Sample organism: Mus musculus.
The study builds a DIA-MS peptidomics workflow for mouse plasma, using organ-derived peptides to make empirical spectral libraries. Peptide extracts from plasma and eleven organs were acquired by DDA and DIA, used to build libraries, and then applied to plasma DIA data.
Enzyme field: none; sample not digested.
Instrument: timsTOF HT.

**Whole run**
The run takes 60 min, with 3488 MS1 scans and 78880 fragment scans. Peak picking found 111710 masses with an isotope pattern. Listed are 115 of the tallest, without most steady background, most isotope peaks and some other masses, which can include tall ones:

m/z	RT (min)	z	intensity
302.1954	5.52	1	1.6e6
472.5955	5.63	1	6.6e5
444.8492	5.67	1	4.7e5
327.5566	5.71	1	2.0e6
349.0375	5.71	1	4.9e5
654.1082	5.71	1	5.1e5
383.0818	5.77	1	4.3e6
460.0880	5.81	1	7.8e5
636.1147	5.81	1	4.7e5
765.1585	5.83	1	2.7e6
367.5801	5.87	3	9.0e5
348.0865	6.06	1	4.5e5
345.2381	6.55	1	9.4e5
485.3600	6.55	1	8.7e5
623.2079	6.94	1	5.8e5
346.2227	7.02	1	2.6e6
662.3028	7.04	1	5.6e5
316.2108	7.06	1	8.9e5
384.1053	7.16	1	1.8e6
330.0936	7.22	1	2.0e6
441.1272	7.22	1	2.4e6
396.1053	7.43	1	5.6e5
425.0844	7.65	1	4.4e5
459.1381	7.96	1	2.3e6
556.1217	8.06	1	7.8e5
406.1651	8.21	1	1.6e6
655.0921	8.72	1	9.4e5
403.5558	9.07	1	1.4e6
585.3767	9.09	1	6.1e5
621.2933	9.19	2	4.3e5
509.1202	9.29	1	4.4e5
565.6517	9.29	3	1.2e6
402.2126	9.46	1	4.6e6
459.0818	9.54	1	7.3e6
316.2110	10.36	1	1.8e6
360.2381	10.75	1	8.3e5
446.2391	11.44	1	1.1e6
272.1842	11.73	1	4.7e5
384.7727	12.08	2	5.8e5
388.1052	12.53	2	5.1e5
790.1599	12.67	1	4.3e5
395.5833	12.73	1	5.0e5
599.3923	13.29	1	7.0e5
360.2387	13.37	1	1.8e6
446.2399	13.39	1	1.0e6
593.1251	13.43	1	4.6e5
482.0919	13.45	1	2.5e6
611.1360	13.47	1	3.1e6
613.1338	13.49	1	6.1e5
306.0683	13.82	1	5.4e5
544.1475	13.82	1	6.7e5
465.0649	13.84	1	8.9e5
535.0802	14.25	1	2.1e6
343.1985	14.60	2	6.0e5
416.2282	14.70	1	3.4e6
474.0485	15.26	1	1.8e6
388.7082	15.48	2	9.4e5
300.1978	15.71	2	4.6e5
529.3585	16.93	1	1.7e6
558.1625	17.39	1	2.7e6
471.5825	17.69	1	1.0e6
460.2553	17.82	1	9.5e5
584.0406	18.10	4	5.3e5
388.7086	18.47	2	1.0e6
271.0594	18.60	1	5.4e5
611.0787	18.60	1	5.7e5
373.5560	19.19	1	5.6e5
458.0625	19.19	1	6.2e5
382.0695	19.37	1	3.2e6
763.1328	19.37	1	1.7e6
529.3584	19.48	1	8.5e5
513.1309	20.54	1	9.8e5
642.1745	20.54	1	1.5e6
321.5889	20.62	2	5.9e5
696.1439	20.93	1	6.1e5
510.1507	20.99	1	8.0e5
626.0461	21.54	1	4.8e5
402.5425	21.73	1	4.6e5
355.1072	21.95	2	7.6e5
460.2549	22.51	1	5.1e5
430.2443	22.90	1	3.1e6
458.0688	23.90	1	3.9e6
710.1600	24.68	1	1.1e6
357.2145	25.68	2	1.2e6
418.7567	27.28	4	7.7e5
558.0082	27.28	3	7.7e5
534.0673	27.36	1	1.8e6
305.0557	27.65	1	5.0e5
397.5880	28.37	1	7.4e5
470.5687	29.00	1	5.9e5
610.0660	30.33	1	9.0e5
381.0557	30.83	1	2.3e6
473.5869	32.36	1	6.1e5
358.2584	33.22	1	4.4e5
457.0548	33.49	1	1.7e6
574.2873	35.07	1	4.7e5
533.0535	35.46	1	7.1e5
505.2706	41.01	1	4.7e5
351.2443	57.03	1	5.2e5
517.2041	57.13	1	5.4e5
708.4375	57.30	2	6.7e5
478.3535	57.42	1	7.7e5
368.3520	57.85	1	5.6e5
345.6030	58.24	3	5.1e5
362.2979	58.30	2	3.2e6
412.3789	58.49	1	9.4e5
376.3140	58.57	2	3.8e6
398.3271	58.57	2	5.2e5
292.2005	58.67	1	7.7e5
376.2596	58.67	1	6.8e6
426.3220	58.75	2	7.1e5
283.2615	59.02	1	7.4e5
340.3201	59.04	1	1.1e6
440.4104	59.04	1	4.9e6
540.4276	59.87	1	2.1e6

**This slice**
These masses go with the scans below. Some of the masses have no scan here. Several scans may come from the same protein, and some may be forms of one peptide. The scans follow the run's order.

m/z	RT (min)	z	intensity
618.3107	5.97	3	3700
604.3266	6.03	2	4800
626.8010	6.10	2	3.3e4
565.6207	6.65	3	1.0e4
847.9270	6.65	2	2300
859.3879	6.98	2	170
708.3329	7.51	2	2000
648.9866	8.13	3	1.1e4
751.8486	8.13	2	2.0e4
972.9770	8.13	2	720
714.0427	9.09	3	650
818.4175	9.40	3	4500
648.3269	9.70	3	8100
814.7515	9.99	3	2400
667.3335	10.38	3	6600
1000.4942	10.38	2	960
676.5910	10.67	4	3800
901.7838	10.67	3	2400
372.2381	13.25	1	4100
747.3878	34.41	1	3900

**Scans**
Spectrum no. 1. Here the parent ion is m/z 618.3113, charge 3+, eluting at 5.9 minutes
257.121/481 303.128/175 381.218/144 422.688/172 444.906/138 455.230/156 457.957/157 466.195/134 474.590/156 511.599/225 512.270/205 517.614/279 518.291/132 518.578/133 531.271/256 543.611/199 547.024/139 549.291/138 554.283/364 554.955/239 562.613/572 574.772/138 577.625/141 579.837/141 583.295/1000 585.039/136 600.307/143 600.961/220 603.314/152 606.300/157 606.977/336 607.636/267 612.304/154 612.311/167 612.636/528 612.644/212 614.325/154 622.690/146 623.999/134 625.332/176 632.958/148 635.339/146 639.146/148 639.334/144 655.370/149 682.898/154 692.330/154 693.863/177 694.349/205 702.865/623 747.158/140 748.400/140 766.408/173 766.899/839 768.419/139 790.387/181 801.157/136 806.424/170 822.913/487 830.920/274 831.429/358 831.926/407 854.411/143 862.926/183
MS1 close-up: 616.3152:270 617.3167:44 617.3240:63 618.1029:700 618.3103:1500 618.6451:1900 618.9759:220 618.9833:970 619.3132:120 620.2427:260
Fragment assignments:
862.93 → y(15)++
257.12 → b(3) +GAQ
748.40 → b(7)
531.27 → b(10)++ +GQQ
702.87 → b(13)++ +KSQ
766.90 → b(14)++ +Q
830.92 → b(15)++ +Q
303.13 → y(3)-H2O
790.39 → y(14)-NH3++
854.41 → y(15)-NH3++
693.86 → b(13)-H2O++
694.35 → b(13)-NH3++
612.30 → precursor-H2O+++
612.64 → precursor-NH3+++
612.64 → precursor-H2O+++ isotope
831.43 → b(15)++ isotope
831.93 → b(15)++ 2nd isotope
Peptide call: GAQLKSYGQQKSQQQSS (fairly confident)
Protein: Svs2 protein (Semg1, Q3B802)

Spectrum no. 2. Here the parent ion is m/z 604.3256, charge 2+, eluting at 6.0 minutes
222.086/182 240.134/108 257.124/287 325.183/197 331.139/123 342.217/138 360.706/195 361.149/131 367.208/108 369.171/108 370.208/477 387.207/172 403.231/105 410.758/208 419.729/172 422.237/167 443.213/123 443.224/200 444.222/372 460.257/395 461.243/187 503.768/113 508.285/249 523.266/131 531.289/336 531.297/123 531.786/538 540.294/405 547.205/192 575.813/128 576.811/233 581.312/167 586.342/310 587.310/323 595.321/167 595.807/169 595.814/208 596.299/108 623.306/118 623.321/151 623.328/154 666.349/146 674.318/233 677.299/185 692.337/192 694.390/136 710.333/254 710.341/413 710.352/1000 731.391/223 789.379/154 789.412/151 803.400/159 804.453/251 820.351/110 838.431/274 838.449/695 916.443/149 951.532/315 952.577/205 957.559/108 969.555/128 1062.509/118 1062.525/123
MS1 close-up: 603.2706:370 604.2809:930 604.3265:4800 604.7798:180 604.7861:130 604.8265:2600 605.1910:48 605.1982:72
Fragment assignments:
403.23 → y(3) +QQK
460.26 → y(4) +G
623.32 → y(5) +Y
710.35 → y(6) +S
838.45 → y(7) +K
419.73 → y(7)++
951.53 → y(8) +L
540.29 → y(9)++ +Q
575.81 → y(10)++ +A
257.12 → b(3) +GAQ
370.21 → b(4) +L
443.22 → y(4)-NH3
692.34 → y(6)-H2O
531.29 → y(9)-H2O++
531.79 → y(9)-NH3++
731.39 → b(7)-NH3
916.44 → b(9)-NH3
342.22 → a(4)
595.32 → precursor-H2O++
595.81 → precursor-NH3++
Peptide call: GAQLKSYGQQK (confident)
Protein: Svs2 protein (Semg1, Q3B802)

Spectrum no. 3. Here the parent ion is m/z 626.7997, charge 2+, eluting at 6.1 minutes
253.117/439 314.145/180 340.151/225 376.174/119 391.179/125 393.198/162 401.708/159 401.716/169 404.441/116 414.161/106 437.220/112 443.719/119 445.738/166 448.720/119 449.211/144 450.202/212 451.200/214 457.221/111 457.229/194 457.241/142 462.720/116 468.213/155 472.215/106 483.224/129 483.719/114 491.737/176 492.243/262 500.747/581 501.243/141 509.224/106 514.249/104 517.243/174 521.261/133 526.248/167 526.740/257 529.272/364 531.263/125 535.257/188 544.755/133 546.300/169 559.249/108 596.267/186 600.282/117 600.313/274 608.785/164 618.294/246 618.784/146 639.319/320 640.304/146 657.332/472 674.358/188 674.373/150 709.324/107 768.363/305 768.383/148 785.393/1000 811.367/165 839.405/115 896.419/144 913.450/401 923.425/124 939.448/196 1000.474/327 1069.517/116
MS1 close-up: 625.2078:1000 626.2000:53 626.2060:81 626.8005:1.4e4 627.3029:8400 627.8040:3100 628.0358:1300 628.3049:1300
Fragment assignments:
253.12 → y(2) +SF
340.15 → y(3) +S
468.21 → y(4) +Q
596.27 → y(5) +Q
811.37 → y(7) +SQ
939.45 → y(8) +K
314.15 → b(3) +GQQ
529.27 → b(5) +KS
657.33 → b(6) +Q
785.39 → b(7) +Q
393.20 → b(7)++
913.45 → b(8) +Q
457.23 → b(8)++
1000.47 → b(9) +S
500.75 → b(9)++
450.20 → y(4)-H2O
639.32 → b(6)-H2O
640.30 → b(6)-NH3
768.36 → b(7)-NH3
896.42 → b(8)-NH3
448.72 → b(8)-NH3++
491.74 → b(9)-H2O++
1069.52 → b(10)-H2O
535.26 → b(10)-H2O++
618.29 → precursor-NH3++
472.22 → internal SQQQ
Peptide call: GQQKSQQQSSF (confident)
Protein: Svs2 protein (Semg1, Q3B802)

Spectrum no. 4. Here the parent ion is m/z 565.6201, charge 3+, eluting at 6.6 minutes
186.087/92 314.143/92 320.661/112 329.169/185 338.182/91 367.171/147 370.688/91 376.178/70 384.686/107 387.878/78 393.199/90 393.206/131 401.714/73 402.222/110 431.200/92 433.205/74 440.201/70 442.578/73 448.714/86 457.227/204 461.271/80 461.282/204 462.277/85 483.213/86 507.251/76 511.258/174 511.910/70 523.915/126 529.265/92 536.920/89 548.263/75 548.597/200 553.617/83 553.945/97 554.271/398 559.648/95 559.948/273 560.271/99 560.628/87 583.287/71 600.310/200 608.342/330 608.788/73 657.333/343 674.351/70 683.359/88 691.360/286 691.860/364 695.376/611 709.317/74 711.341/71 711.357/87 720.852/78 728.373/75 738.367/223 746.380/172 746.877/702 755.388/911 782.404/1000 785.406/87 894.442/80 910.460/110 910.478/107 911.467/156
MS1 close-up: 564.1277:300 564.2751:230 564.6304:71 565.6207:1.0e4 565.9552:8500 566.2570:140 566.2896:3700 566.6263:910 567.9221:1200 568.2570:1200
Against scan 3, this peptide measures about 442.25 Da heavier. The peaks in common include scan 3's b(3), b(5), b(6), b(7)++ and b(8)++. Shifted by that mass: that scan's y(2) to 695.38 (y(6) here), y(3) to 782.40 (y(7) here), y(4) to 910.46 (y(8) here).
Fragment assignments:
461.27 → y(4)
608.34 → y(5) +F
695.38 → y(6) +S
782.40 → y(7) +S
910.46 → y(8) +Q
691.36 → y(12)++
755.39 → y(13)++ +Q
186.09 → b(2) +GQ
314.14 → b(3) +Q
529.27 → b(5) +KS
657.33 → b(6) +Q
329.17 → b(6)++
393.20 → b(7)++ +Q
457.23 → b(8)++ +Q
746.38 → y(13)-H2O++
746.88 → y(13)-NH3++
511.26 → b(5)-H2O
320.66 → b(6)-NH3++
384.69 → b(7)-NH3++
448.71 → b(8)-NH3++
608.79 → b(11)-H2O++
559.95 → precursor-NH3+++
691.86 → y(12)++ isotope
Peptide call: GQQKSQQQSSFSQVK (confident)
Protein: Svs2 protein (Semg1, Q3B802)

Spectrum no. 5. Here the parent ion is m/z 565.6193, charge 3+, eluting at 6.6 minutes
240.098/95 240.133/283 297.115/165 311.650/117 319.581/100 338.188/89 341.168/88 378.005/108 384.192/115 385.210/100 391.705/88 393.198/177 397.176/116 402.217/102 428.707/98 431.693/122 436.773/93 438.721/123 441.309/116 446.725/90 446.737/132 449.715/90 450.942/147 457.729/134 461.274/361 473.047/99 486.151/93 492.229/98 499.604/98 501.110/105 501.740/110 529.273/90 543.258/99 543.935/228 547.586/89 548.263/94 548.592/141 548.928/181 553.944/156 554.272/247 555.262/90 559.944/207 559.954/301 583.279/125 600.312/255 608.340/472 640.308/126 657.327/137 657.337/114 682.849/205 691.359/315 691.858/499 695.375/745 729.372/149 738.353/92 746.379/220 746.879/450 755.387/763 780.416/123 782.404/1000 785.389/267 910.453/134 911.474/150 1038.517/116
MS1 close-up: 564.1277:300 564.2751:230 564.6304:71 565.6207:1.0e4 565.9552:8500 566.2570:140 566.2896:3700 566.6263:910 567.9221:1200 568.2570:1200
The same precursor as scan 4 and at about the same time. Recurring here: that scan's b(7)++, y(4), y(5), y(6), y(7), y(8), y(12)++ and y(13)++.
Fragment assignments:
461.27 → y(4)
608.34 → y(5) +F
695.38 → y(6) +S
782.40 → y(7) +S
391.71 → y(7)++
910.45 → y(8) +Q
1038.52 → y(9) +Q
691.36 → y(12)++ +KSQ
755.39 → y(13)++ +Q
529.27 → b(5)
657.33 → b(6) +Q
785.39 → b(7) +Q
393.20 → b(7)++
446.73 → y(8)-H2O++
682.85 → y(12)-NH3++
746.38 → y(13)-H2O++
746.88 → y(13)-NH3++
640.31 → b(6)-NH3
384.19 → b(7)-H2O++
492.23 → b(9)-NH3++
559.94 → precursor-NH3+++
691.86 → y(12)++ isotope
Peptide call: GQQKSQQQSSFSQVK (confident)
Protein: Svs2 protein (Semg1, Q3B802)

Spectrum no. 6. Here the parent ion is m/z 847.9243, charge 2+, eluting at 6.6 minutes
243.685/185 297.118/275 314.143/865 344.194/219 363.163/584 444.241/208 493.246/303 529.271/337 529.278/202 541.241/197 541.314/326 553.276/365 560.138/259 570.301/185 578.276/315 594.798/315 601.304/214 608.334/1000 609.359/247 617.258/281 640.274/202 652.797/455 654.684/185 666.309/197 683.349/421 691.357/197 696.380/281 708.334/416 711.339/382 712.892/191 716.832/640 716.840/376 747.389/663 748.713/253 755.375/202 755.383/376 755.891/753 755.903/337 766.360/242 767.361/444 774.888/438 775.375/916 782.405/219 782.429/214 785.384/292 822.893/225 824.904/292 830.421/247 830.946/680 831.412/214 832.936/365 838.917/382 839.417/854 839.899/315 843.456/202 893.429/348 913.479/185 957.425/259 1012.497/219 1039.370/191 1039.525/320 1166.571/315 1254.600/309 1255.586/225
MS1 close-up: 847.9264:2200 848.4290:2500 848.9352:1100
The same neutral mass as scan 5, in a different charge state and at about the same time. Shared peaks include scan 5's b(5), b(7), y(5), y(7), y(12)++ and y(13)++.
Fragment assignments:
608.33 → y(5)
782.41 → y(7) +SS
1166.57 → y(10) +QQQ
691.36 → y(12)++ +KS
755.38 → y(13)++ +Q
314.14 → b(3) +GQQ
529.27 → b(5) +KS
785.38 → b(7) +QQ
444.24 → y(4)-NH3
893.43 → y(8)-NH3
297.12 → b(3)-NH3
767.36 → b(7)-H2O
652.80 → b(12)-NH3++
716.83 → b(13)-NH3++
766.36 → b(14)-NH3++
838.92 → precursor-H2O++
839.42 → precursor-NH3++
344.19 → internal QKS
363.16 → internal FSQ
Peptide call: GQQKSQQQSSFSQVK (confident)
Protein: Svs2 protein (Semg1, Q3B802)

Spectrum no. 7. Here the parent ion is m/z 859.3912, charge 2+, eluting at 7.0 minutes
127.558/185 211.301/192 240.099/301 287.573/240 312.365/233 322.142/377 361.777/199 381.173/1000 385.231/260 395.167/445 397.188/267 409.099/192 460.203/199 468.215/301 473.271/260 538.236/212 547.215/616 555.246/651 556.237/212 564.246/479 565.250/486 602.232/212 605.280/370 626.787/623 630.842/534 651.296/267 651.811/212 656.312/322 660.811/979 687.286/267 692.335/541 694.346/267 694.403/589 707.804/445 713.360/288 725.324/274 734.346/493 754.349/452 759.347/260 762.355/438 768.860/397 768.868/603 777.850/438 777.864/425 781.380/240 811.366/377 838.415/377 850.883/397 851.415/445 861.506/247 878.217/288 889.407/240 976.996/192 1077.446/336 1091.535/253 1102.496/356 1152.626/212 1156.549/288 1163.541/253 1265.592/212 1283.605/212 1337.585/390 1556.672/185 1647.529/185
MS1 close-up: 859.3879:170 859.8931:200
Fragment assignments:
381.17 → y(3) +FSQ
468.22 → y(4) +S
555.25 → y(5) +S
811.37 → y(7) +QQ
734.35 → y(13)++
564.25 → b(5)
692.34 → b(6) +K
1163.54 → b(10)
1337.59 → b(12) +SS
1265.59 → y(11)-NH3
547.22 → b(5)-NH3
762.36 → b(7)-NH3
889.41 → b(8)-H2O
777.85 → b(14)-NH3++
850.88 → precursor-NH3++
322.14 → internal SSF
Peptide call: SYGQQKSQQQSSFSQ (tentative)
Protein: Svs2 protein (Semg1, Q3B802), if the peptide is right

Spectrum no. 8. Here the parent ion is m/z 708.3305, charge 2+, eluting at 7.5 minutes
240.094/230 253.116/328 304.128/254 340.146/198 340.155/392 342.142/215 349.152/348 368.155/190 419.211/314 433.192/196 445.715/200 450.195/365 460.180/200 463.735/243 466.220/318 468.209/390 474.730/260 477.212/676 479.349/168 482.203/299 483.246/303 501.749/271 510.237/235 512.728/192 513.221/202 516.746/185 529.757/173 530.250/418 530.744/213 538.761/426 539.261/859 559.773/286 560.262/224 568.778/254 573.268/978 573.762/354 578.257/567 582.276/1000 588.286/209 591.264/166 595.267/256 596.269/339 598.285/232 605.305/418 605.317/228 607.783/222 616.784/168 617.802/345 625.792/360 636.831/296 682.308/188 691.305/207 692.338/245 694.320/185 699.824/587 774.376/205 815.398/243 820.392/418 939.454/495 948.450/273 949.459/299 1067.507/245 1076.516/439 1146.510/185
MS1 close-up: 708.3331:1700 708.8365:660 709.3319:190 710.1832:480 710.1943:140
Against scan 3, this peptide measures about 163.06 Da heavier. Recurring here: scan 3's y(2), y(3), y(4), y(5) and y(8). Moved by the same mass, divided by the ion's charge: scan 3's b(3) to 477.21 (b(4) here), b(5) to 692.34 (b(6) here), b(6) to 820.39 (b(7) here), b(7) to 948.45 (b(8) here), b(7)++ to 474.73 (b(8)++ here).
Fragment assignments:
253.12 → y(2) +SF
340.15 → y(3) +S
468.21 → y(4) +Q
596.27 → y(5) +Q
939.45 → y(8) +KSQ
1067.51 → y(9) +Q
598.29 → y(10)++ +Q
349.15 → b(3) +YGQ
477.21 → b(4) +Q
605.31 → b(5) +K
692.34 → b(6) +S
820.39 → b(7) +Q
948.45 → b(8) +Q
474.73 → b(8)++
1076.52 → b(9) +Q
538.76 → b(9)++
582.28 → b(10)++ +S
625.79 → b(11)++ +S
450.20 → y(4)-H2O
578.26 → y(5)-H2O
617.80 → y(11)-H2O++
460.18 → b(4)-NH3
588.29 → b(5)-NH3
466.22 → b(8)-NH3++
529.76 → b(9)-H2O++
530.25 → b(9)-NH3++
1146.51 → b(10)-NH3
573.27 → b(10)-H2O++
573.76 → b(10)-NH3++
616.78 → b(11)-H2O++
699.82 → precursor-NH3++
949.46 → b(8) isotope
Peptide call: YGQQKSQQQSSF (confident)
Protein: Svs2 protein (Semg1, Q3B802)

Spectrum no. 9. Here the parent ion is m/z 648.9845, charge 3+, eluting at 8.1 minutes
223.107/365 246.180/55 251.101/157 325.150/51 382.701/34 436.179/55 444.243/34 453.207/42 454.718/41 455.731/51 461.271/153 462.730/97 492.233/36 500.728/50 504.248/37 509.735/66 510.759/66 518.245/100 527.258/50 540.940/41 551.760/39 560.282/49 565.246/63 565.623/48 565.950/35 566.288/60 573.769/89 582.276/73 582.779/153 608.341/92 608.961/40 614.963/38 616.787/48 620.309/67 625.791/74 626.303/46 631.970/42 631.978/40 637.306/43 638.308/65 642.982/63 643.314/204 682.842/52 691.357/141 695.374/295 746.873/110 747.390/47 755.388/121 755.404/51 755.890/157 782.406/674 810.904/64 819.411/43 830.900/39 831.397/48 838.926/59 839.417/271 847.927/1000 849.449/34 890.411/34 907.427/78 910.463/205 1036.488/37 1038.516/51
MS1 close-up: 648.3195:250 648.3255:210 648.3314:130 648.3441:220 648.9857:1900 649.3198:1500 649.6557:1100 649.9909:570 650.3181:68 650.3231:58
Against scan 4, this peptide measures about 250.09 Da heavier. Recurring here: that scan's y(4), y(5), y(6), y(7), y(8), y(12)++ and y(13)++. Shifted by that mass, divided by the ion's charge: that scan's b(2) to 436.18 (b(4) here), b(6) to 907.43 (b(8) here), b(7)++ to 518.25 (b(9)++ here), b(8)++ to 582.28 (b(10)++ here).
Fragment assignments:
246.18 → y(2) +VK
461.27 → y(4) +SQ
608.34 → y(5) +F
695.37 → y(6) +S
782.41 → y(7) +S
910.46 → y(8) +Q
455.73 → y(8)++
1038.52 → y(9) +Q
691.36 → y(12)++ +KSQ
755.39 → y(13)++ +Q
819.41 → y(14)++ +Q
847.93 → y(15)++ +G
565.62 → y(15)+++
251.10 → b(2) +SY
436.18 → b(4) +GQ
907.43 → b(8)
518.25 → b(9)++ +Q
582.28 → b(10)++ +Q
625.79 → b(11)++ +S
444.24 → y(4)-NH3
382.70 → y(7)-H2O++
510.76 → y(9)-H2O++
682.84 → y(12)-NH3++
746.87 → y(13)-NH3++
810.90 → y(14)-NH3++
838.93 → y(15)-H2O++
839.42 → y(15)-NH3++
890.41 → b(8)-NH3
509.74 → b(9)-NH3++
573.77 → b(10)-NH3++
616.79 → b(11)-H2O++
223.11 → a(2)
642.98 → precursor-H2O+++
643.31 → precursor-NH3+++
755.89 → y(13)++ isotope
Peptide call: SYGQQKSQQQSSFSQVK (confident)
Protein: Svs2 protein (Semg1, Q3B802)

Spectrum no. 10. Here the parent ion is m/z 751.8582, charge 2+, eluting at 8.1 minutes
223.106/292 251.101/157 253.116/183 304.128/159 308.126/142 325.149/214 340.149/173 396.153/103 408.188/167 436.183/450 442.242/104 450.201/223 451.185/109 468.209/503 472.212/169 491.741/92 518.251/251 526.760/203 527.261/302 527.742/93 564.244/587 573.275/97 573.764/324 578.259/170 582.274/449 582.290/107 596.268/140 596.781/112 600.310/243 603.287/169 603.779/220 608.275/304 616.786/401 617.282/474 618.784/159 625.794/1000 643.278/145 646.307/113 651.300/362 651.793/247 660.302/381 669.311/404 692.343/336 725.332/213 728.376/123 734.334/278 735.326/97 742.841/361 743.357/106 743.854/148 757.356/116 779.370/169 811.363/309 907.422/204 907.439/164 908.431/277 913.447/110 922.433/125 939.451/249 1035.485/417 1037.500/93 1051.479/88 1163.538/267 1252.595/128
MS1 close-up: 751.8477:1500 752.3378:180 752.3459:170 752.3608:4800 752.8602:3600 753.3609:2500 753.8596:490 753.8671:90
Compared with scan 8, this peptide measures about 87.06 Da heavier. Shared peaks include that scan's y(2), y(3), y(4), y(5) and y(8). Moved by the same mass, divided by the ion's charge: that scan's b(8) to 1035.49 (b(9) here), b(8)++ to 518.25 (b(9)++ here), b(9)++ to 582.27 (b(10)++ here), b(10)++ to 625.79 (b(11)++ here), b(11)++ to 669.31 (b(12)++ here).
Fragment assignments:
253.12 → y(2) +SF
340.15 → y(3) +S
468.21 → y(4) +Q
596.27 → y(5) +Q
811.36 → y(7) +SQ
939.45 → y(8) +K
1252.60 → y(11) +GQQ
251.10 → b(2) +SY
308.13 → b(3) +G
436.18 → b(4) +Q
564.24 → b(5) +Q
692.34 → b(6) +K
779.37 → b(7) +S
907.42 → b(8) +Q
1035.49 → b(9) +Q
518.25 → b(9)++
1163.54 → b(10) +Q
582.27 → b(10)++
625.79 → b(11)++ +S
669.31 → b(12)++ +S
450.20 → y(4)-H2O
451.19 → y(4)-NH3
578.26 → y(5)-H2O
922.43 → y(8)-NH3
573.28 → b(10)-H2O++
573.76 → b(10)-NH3++
616.79 → b(11)-H2O++
617.28 → b(11)-NH3++
660.30 → b(12)-H2O++
223.11 → a(2)
408.19 → a(4)
742.84 → precursor-H2O++
442.24 → internal GQQK
472.21 → internal SQQQ
Peptide call: SYGQQKSQQQSSF (fairly confident)
Protein: Svs2 protein (Semg1, Q3B802)

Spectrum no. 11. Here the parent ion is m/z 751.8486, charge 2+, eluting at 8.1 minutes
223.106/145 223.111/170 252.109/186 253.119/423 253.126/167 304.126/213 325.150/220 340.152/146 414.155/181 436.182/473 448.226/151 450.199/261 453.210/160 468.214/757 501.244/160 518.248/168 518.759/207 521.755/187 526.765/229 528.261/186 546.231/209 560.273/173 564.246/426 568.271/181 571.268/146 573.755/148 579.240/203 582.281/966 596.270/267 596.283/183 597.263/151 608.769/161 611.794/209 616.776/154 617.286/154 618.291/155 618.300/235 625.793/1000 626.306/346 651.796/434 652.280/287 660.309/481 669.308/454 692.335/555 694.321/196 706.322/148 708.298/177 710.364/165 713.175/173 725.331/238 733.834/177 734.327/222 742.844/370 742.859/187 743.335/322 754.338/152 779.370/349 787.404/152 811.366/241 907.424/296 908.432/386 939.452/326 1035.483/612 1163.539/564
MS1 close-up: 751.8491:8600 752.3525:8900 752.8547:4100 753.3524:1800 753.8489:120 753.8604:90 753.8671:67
Same precursor as scan 10 and at about the same time. Shared peaks include scan 10's b(11)++, b(12)++, y(2), y(3), y(4), y(5), y(7) and y(8).
Fragment assignments:
253.12 → y(2) +SF
340.15 → y(3) +S
468.21 → y(4) +Q
596.27 → y(5) +Q
811.37 → y(7) +SQ
939.45 → y(8) +K
436.18 → b(4)
564.25 → b(5) +Q
692.34 → b(6) +K
779.37 → b(7) +S
907.42 → b(8) +Q
1035.48 → b(9) +Q
518.25 → b(9)++
1163.54 → b(10) +Q
582.28 → b(10)++
625.79 → b(11)++ +S
669.31 → b(12)++ +S
450.20 → y(4)-H2O
579.24 → y(5)-NH3
706.32 → y(6)-H2O
618.29 → y(11)-NH3++
546.23 → b(5)-H2O
573.76 → b(10)-NH3++
616.78 → b(11)-H2O++
617.29 → b(11)-NH3++
660.31 → b(12)-H2O++
223.11 → a(2)
742.84 → precursor-H2O++
743.34 → precursor-NH3++
Peptide call: SYGQQKSQQQSSF (confident)
Protein: Svs2 protein (Semg1, Q3B802)

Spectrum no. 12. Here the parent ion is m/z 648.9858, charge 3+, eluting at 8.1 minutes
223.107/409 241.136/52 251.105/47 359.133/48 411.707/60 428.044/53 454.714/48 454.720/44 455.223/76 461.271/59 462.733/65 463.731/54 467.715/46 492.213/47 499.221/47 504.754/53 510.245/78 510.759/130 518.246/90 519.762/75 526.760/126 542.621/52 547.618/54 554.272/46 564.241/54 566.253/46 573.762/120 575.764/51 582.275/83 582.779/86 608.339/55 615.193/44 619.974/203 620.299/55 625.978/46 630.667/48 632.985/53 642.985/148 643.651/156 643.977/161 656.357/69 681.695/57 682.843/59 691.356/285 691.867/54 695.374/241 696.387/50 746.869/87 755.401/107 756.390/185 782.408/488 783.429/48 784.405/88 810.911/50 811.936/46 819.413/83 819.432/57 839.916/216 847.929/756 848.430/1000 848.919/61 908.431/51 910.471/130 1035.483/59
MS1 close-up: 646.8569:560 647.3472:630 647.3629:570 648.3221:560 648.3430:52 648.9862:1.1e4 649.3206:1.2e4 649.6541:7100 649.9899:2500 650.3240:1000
Same precursor as scan 9 and at about the same time. Shared peaks include scan 9's y(4), y(5), y(6), y(7), y(8), y(12)++, y(14)++ and y(15)++.
Fragment assignments:
461.27 → y(4)
608.34 → y(5) +F
695.37 → y(6) +S
782.41 → y(7) +S
910.47 → y(8) +Q
519.76 → y(9)++ +Q
691.36 → y(12)++ +KSQ
819.41 → y(14)++ +QQ
847.93 → y(15)++ +G
619.97 → y(16)+++ +Y
251.11 → b(2) +SY
564.24 → b(5) +GQQ
1035.48 → b(9)
518.25 → b(9)++
582.28 → b(10)++ +Q
510.76 → y(9)-H2O++
682.84 → y(12)-NH3++
746.87 → y(13)-NH3++
810.91 → y(14)-NH3++
573.76 → b(10)-NH3++
223.11 → a(2)
642.99 → precursor-H2O+++
582.78 → b(10)++ isotope
848.43 → y(15)++ isotope
Peptide call: SYGQQKSQQQSSFSQVK (confident)
Protein: Svs2 protein (Semg1, Q3B802)

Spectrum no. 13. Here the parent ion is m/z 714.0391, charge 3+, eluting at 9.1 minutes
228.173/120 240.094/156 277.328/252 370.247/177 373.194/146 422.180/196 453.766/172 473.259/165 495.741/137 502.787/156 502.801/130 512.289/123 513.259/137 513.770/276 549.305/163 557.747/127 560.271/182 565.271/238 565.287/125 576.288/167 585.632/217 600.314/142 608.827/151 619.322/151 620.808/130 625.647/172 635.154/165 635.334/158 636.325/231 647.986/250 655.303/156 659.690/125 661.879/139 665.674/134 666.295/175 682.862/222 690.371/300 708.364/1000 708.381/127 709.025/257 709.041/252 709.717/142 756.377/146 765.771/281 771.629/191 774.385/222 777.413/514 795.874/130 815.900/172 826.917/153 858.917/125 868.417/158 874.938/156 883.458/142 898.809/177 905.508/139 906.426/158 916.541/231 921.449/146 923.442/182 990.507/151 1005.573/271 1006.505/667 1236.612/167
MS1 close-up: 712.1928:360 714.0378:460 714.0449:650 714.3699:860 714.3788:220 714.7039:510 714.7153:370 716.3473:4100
Fragment assignments:
690.37 → y(6)
777.41 → y(7) +S
905.51 → y(8) +K
502.79 → y(9)++ +V
1006.51 → y(18)++
600.31 → b(5)
774.39 → b(7) +SS
921.45 → b(8) +F
370.25 → y(3)-H2O
756.38 → b(7)-H2O
495.74 → b(9)-H2O++
868.42 → b(16)-NH3++
708.36 → precursor-NH3+++
Peptide call: KSQQQSSFSQVKSQSSQLK (fairly confident)
Protein: Svs2 protein (Semg1, Q3B802)

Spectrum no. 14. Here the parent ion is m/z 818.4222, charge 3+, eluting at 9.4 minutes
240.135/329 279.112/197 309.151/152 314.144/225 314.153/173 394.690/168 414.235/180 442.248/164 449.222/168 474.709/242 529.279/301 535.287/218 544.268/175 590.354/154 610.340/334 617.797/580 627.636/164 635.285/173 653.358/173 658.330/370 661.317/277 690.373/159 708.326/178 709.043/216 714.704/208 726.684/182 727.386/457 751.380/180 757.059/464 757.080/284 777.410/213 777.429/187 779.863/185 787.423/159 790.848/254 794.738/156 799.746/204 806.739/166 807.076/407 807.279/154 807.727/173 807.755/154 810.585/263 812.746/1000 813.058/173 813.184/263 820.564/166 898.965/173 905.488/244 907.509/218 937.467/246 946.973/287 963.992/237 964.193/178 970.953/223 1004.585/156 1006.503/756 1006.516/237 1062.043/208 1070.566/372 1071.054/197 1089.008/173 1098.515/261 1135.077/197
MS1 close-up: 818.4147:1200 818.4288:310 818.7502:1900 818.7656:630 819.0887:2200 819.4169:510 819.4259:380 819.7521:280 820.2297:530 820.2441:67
Against scan 13, this peptide measures about 313.15 Da heavier. The peaks in common include that scan's y(6), y(7), y(8) and y(18)++.
Fragment assignments:
690.37 → y(6)
777.41 → y(7) +S
905.49 → y(8) +K
1004.59 → y(9) +V
610.34 → y(11)++ +SQ
727.39 → y(13)++ +SF
898.97 → y(16)++ +QQS
1006.50 → y(18)++ +SQ
1070.57 → y(19)++ +K
314.14 → b(3) +GQQ
442.25 → b(4) +K
529.28 → b(5) +S
544.27 → b(10)++
617.80 → b(11)++ +F
661.32 → b(12)++ +S
1062.04 → y(19)-NH3++
937.47 → b(17)-H2O++
1089.01 → b(20)-NH3++
812.75 → precursor-NH3+++
Peptide call: GQQKSQQQSSFSQVKSQSSQLK (confident)
Protein: Svs2 protein (Semg1, Q3B802)

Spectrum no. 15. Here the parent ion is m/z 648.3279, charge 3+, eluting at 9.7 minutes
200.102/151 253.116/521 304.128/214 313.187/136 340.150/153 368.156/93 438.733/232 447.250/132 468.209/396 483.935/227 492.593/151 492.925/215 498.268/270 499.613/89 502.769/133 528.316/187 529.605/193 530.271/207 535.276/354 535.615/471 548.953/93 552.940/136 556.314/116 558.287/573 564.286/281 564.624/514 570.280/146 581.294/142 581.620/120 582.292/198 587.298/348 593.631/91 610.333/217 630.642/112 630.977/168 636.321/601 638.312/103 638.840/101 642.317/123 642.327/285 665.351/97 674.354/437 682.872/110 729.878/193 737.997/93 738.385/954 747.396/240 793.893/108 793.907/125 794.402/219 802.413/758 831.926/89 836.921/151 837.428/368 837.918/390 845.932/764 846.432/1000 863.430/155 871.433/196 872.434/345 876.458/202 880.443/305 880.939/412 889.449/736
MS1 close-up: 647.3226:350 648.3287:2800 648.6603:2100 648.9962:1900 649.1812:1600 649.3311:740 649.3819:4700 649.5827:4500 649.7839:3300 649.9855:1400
Compared with scan 10, the neutral mass is about 440.26 Da heavier. Shared peaks include that scan's y(2), y(3) and y(4). Shifted by that mass, divided by the ion's charge: that scan's b(4) to 876.46 (b(8) here), b(9)++ to 738.39 (b(13)++ here), b(10)++ to 802.41 (b(14)++ here), b(11)++ to 845.93 (b(15)++ here), b(12)++ to 889.45 (b(16)++ here).
Fragment assignments:
253.12 → y(2) +SF
340.15 → y(3) +S
468.21 → y(4) +Q
872.43 → y(15)++
200.10 → b(2) +AQ
313.19 → b(3) +L
528.32 → b(5) +KS
876.46 → b(8) +YGQ
438.73 → b(8)++
502.77 → b(9)++ +Q
610.33 → b(11)++ +KS
674.35 → b(12)++ +Q
738.39 → b(13)++ +Q
802.41 → b(14)++ +Q
845.93 → b(15)++ +S
889.45 → b(16)++ +S
863.43 → y(15)-H2O++
558.29 → b(10)-NH3++
665.35 → b(12)-H2O++
729.88 → b(13)-NH3++
793.89 → b(14)-NH3++
836.92 → b(15)-H2O++
837.43 → b(15)-NH3++
880.44 → b(16)-H2O++
880.94 → b(16)-NH3++
642.32 → precursor-H2O+++
846.43 → b(15)++ isotope
Peptide call: AQLKSYGQQKSQQQSSF (confident)
Protein: Svs2 protein (Semg1, Q3B802)

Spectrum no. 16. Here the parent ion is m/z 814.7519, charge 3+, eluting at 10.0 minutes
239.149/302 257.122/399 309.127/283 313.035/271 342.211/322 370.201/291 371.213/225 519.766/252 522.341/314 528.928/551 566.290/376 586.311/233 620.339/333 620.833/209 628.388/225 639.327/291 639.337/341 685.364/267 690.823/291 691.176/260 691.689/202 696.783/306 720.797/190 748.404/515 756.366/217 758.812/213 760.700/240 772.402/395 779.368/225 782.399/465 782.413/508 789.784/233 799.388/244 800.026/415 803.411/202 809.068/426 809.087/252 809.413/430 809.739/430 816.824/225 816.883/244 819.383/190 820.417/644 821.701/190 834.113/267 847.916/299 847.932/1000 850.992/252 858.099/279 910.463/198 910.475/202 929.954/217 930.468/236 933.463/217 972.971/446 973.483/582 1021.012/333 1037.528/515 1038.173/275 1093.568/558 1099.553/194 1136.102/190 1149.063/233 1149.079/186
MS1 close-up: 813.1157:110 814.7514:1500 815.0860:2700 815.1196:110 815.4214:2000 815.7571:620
Relative to scan 12, this peptide measures about 497.30 Da heavier. Shared peaks include scan 12's y(7), y(8), y(9)++ and y(15)++. Moved by the same mass: that scan's b(2) to 748.40 (b(7) here).
Fragment assignments:
782.40 → y(7)
910.46 → y(8) +Q
519.77 → y(9)++ +Q
847.93 → y(15)++
972.97 → y(17)++ +SY
1093.57 → y(19)++ +LK
257.12 → b(3) +GAQ
370.20 → b(4) +L
748.40 → b(7) +KSY
933.46 → b(9) +GQ
1149.08 → y(20)-NH3++
586.31 → b(11)-H2O++
342.21 → a(4)
809.07 → precursor-NH3+++
Peptide call: GAQLKSYGQQKSQQQSSFSQVK (fairly confident)
Protein: Svs2 protein (Semg1, Q3B802)

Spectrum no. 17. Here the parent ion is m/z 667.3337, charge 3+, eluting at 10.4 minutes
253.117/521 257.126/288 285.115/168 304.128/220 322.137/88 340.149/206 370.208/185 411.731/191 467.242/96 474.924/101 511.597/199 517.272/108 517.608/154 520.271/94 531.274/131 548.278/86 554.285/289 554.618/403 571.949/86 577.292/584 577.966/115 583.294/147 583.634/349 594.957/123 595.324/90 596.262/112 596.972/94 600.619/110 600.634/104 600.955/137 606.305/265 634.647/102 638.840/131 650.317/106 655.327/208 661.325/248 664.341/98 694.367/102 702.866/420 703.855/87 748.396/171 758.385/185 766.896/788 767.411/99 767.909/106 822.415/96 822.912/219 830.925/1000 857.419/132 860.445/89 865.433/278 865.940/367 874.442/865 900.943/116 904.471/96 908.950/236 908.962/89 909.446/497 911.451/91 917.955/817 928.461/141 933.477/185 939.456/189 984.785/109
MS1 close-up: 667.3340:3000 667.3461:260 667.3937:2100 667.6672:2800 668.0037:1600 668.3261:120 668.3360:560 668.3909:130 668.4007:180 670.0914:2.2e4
Compared with scan 15, this peptide measures about 57.02 Da heavier. Recurring here: scan 15's y(2) and y(3). Shifted by that mass, divided by the ion's charge: that scan's b(2) to 257.13 (b(3) here), b(3) to 370.21 (b(4) here), b(8) to 933.48 (b(9) here), b(8)++ to 467.24 (b(9)++ here), b(9)++ to 531.27 (b(10)++ here).
Fragment assignments:
253.12 → y(2) +SF
340.15 → y(3) +S
596.26 → y(5) +QQ
939.46 → y(8) +KSQ
257.13 → b(3) +GAQ
370.21 → b(4) +L
748.40 → b(7) +KSY
933.48 → b(9) +GQ
467.24 → b(9)++
531.27 → b(10)++ +Q
595.32 → b(11)++ +K
638.84 → b(12)++ +S
702.87 → b(13)++ +Q
766.90 → b(14)++ +Q
830.93 → b(15)++ +Q
874.44 → b(16)++ +S
917.96 → b(17)++ +S
322.14 → y(3)-H2O
758.39 → b(14)-NH3++
822.42 → b(15)-NH3++
865.43 → b(16)-H2O++
865.94 → b(16)-NH3++
908.95 → b(17)-H2O++
909.45 → b(17)-NH3++
661.33 → precursor-H2O+++
Peptide call: GAQLKSYGQQKSQQQSSF (confident)
Protein: Svs2 protein (Semg1, Q3B802)

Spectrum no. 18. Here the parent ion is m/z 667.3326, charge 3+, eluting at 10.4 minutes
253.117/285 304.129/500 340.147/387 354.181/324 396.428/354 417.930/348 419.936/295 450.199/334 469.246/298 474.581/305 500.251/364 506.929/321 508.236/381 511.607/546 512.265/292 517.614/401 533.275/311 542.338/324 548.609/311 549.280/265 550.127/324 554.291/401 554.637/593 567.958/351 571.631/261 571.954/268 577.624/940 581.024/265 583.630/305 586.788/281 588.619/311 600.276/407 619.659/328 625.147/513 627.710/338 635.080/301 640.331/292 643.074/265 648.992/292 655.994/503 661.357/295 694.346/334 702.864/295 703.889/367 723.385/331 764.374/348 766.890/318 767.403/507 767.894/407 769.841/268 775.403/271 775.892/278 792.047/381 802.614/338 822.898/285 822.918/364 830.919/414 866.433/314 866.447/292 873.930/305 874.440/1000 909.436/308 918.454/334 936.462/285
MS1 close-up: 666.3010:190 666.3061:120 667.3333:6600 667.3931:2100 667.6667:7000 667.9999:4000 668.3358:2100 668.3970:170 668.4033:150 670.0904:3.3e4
Same precursor as scan 17 and at about the same time. Recurring here: that scan's b(13)++, b(14)++, b(15)++, b(16)++, y(2) and y(3).
Fragment assignments:
253.12 → y(2) +SF
340.15 → y(3) +S
936.46 → y(16)++
702.86 → b(13)++
766.89 → b(14)++ +Q
830.92 → b(15)++ +Q
874.44 → b(16)++ +S
450.20 → y(4)-H2O
694.35 → b(13)-NH3++
909.44 → b(17)-NH3++
Peptide call: GAQLKSYGQQKSQQQSSF (fairly confident)
Protein: Svs2 protein (Semg1, Q3B802)

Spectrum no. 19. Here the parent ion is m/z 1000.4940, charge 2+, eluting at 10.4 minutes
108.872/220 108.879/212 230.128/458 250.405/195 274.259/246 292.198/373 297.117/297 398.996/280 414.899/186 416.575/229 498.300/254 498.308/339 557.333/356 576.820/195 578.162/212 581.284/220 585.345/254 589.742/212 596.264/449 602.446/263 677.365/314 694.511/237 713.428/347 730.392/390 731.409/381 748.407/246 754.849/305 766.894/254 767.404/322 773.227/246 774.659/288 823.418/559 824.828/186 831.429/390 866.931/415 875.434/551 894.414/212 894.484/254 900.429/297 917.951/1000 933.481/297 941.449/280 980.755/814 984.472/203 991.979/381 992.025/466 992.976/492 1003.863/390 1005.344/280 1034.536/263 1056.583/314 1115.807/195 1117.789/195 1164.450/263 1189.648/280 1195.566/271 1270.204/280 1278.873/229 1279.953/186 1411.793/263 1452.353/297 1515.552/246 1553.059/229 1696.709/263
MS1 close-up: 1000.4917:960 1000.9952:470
Same neutral mass as scan 17, in a different charge state and at about the same time. Recurring here: scan 17's b(7), b(9), b(14)++, b(17)++ and y(5).
Fragment assignments:
596.26 → y(5)
1195.57 → y(10)
498.30 → b(5)
585.35 → b(6) +S
748.41 → b(7) +Y
933.48 → b(9) +GQ
1189.65 → b(11) +QK
766.89 → b(14)++ +SQQ
917.95 → b(17)++ +QSS
730.39 → b(7)-H2O
991.98 → precursor-NH3++
Peptide call: GAQLKSYGQQKSQQQSSF (confident)
Protein: Svs2 protein (Semg1, Q3B802)

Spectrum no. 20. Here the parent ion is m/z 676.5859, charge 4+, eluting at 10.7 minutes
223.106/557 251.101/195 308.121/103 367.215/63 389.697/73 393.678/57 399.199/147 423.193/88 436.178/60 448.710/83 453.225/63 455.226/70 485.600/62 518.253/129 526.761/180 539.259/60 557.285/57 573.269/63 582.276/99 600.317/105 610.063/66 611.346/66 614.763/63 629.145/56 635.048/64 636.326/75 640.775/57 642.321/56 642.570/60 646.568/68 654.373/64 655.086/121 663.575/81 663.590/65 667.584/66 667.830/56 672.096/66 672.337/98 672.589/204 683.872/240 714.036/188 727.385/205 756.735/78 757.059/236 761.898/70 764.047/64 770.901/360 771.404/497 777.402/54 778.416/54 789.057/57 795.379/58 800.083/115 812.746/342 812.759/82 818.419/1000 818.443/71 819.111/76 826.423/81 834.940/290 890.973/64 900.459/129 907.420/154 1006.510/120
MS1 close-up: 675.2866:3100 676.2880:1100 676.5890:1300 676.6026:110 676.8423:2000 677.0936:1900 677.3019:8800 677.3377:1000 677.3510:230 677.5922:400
Relative to scan 14, this peptide measures about 250.07 Da heavier. Shared peaks include scan 14's y(7), y(13)++ and y(18)++.
Fragment assignments:
777.40 → y(7)
683.87 → y(12)++
727.39 → y(13)++ +S
770.90 → y(14)++ +S
834.94 → y(15)++ +Q
642.32 → y(17)+++ +QQ
1006.51 → y(18)++ +S
714.04 → y(19)+++ +K
756.74 → y(20)+++ +Q
818.42 → y(22)+++ +GQ
251.10 → b(2) +SY
308.12 → b(3) +G
436.18 → b(4) +Q
907.42 → b(8)
518.25 → b(9)++ +Q
582.28 → b(10)++ +Q
761.90 → y(14)-H2O++
826.42 → y(15)-NH3++
573.27 → b(10)-H2O++
223.11 → a(2)
672.10 → precursor-H2O++++
672.34 → precursor-NH3++++
672.59 → precursor-NH3++++ isotope
771.40 → y(14)++ isotope
Peptide call: SYGQQKSQQQSSFSQVKSQSSQLK (confident)
Protein: Svs2 protein (Semg1, Q3B802)

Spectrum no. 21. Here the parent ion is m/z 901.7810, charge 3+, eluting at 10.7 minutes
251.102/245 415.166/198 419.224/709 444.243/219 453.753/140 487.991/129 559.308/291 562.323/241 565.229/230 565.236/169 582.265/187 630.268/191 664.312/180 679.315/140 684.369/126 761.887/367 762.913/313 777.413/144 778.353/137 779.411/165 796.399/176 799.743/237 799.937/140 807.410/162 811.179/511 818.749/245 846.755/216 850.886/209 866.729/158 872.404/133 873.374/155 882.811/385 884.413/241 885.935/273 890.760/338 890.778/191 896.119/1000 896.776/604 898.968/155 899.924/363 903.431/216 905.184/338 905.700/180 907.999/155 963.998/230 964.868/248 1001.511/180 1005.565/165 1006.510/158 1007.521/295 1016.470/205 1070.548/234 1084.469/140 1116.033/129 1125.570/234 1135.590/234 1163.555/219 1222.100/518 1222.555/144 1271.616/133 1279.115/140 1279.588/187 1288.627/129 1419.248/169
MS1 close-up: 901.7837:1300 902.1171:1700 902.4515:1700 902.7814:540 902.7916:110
Same neutral mass as scan 20, in a different charge state and at about the same time. The peaks in common include scan 20's b(2), b(10)++, y(7) and y(18)++.
Fragment assignments:
562.32 → y(5)
777.41 → y(7) +SQ
898.97 → y(16)++
1006.51 → y(18)++ +SQ
1070.55 → y(19)++ +K
251.10 → b(2) +SY
1163.56 → b(10)
582.27 → b(10)++
899.92 → b(16)++
1222.56 → b(22)++
1279.12 → b(23)++ +L
444.24 → y(8)-H2O++
761.89 → y(14)-H2O++
1125.57 → y(20)-H2O++
896.12 → precursor-NH3+++
Peptide call: SYGQQKSQQQSSFSQVKSQSSQLK (fairly confident)
Protein: Svs2 protein (Semg1, Q3B802)

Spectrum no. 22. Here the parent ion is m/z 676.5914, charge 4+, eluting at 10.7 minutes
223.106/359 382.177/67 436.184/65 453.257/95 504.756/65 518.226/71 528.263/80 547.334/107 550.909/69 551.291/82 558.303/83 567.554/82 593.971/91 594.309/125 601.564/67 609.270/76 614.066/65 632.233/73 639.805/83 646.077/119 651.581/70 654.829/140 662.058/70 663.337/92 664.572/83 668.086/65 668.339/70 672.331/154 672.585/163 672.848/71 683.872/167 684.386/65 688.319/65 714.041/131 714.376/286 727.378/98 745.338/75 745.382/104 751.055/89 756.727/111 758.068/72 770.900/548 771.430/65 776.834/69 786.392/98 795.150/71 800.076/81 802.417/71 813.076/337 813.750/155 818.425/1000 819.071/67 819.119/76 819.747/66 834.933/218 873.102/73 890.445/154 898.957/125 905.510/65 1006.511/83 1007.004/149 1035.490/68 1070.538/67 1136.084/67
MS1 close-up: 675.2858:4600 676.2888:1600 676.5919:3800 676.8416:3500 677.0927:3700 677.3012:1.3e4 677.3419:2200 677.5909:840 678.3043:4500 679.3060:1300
The same neutral mass as scan 21, at another charge and at about the same time. Shared peaks include scan 21's y(16)++, y(18)++ and y(19)++.
Fragment assignments:
905.51 → y(8)
453.26 → y(8)++
683.87 → y(12)++
727.38 → y(13)++ +S
770.90 → y(14)++ +S
834.93 → y(15)++ +Q
898.96 → y(16)++ +Q
1006.51 → y(18)++ +SQ
1070.54 → y(19)++ +K
714.04 → y(19)+++
756.73 → y(20)+++ +Q
818.43 → y(22)+++ +GQ
614.07 → y(22)++++
654.83 → y(23)++++ +Y
436.18 → b(4)
1035.49 → b(9)
558.30 → y(10)-NH3++
890.45 → y(16)-NH3++
223.11 → a(2)
672.33 → precursor-NH3++++
672.59 → precursor-NH3++++ isotope
714.38 → y(19)+++ isotope
1007.00 → y(18)++ isotope
Peptide call: SYGQQKSQQQSSFSQVKSQSSQLK (fairly confident)
Protein: Svs2 protein (Semg1, Q3B802)

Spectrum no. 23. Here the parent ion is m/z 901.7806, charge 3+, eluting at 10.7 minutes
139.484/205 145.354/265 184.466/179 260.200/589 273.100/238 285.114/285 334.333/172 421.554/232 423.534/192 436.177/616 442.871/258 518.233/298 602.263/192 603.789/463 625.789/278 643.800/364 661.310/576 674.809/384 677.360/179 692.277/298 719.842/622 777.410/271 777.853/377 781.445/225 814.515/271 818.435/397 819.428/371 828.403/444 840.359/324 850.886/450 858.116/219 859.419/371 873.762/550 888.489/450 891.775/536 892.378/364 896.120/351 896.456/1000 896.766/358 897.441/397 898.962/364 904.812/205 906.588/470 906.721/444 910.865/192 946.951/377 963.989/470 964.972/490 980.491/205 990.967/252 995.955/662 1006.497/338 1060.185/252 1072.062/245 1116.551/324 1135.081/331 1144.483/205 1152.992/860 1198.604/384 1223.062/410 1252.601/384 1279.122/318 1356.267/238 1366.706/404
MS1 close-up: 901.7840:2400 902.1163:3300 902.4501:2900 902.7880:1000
Same precursor as scan 21 and at about the same time. Recurring here: that scan's b(23)++, y(7), y(16)++ and y(18)++.
Fragment assignments:
260.20 → y(2) +LK
777.41 → y(7)
1366.71 → y(12)
898.96 → y(16)++
1006.50 → y(18)++ +SQ
1198.60 → y(21)++ +QQK
436.18 → b(4)
625.79 → b(11)++
1279.12 → b(23)++
888.49 → y(8)-NH3
777.85 → b(14)-NH3++
896.12 → precursor-NH3+++
896.46 → precursor-NH3+++ isotope
Peptide call: SYGQQKSQQQSSFSQVKSQSSQLK (fairly confident)
Protein: Svs2 protein (Semg1, Q3B802)

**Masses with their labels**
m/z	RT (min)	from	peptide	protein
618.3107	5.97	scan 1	GAQLKSYGQQKSQQQSS	Semg1
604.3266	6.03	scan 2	GAQLKSYGQQK	Semg1
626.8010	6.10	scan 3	GQQKSQQQSSF	Semg1
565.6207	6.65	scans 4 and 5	GQQKSQQQSSFSQVK	Semg1
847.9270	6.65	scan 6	GQQKSQQQSSFSQVK	Semg1
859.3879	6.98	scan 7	SYGQQKSQQQSSFSQ (only a guess)	Semg1, if the peptide is right
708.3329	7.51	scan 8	YGQQKSQQQSSF	Semg1
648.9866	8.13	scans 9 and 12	SYGQQKSQQQSSFSQVK	Semg1
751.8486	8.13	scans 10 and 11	SYGQQKSQQQSSF	Semg1
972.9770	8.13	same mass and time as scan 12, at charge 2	SYGQQKSQQQSSFSQVK	Semg1
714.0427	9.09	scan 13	KSQQQSSFSQVKSQSSQLK	Semg1
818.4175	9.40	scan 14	GQQKSQQQSSFSQVKSQSSQLK	Semg1
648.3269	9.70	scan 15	AQLKSYGQQKSQQQSSF	Semg1
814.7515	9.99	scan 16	GAQLKSYGQQKSQQQSSFSQVK	Semg1
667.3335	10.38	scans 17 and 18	GAQLKSYGQQKSQQQSSF	Semg1
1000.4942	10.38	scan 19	GAQLKSYGQQKSQQQSSF	Semg1
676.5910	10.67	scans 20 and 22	SYGQQKSQQQSSFSQVKSQSSQLK	Semg1
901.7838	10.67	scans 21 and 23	SYGQQKSQQQSSFSQVKSQSSQLK	Semg1
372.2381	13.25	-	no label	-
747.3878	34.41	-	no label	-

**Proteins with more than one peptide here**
- Scans 1, 2, 3, 4, 5, 6, 8, 9, 10, 11, 12, 13, 14, 15, 16, 17, 18, 19, 20, 21, 22 and 23: 13 peptides of Svs2 protein (Semg1, Q3B802). These scans cover residues 237-265 of its 409 residues. Scan 7 may belong here too.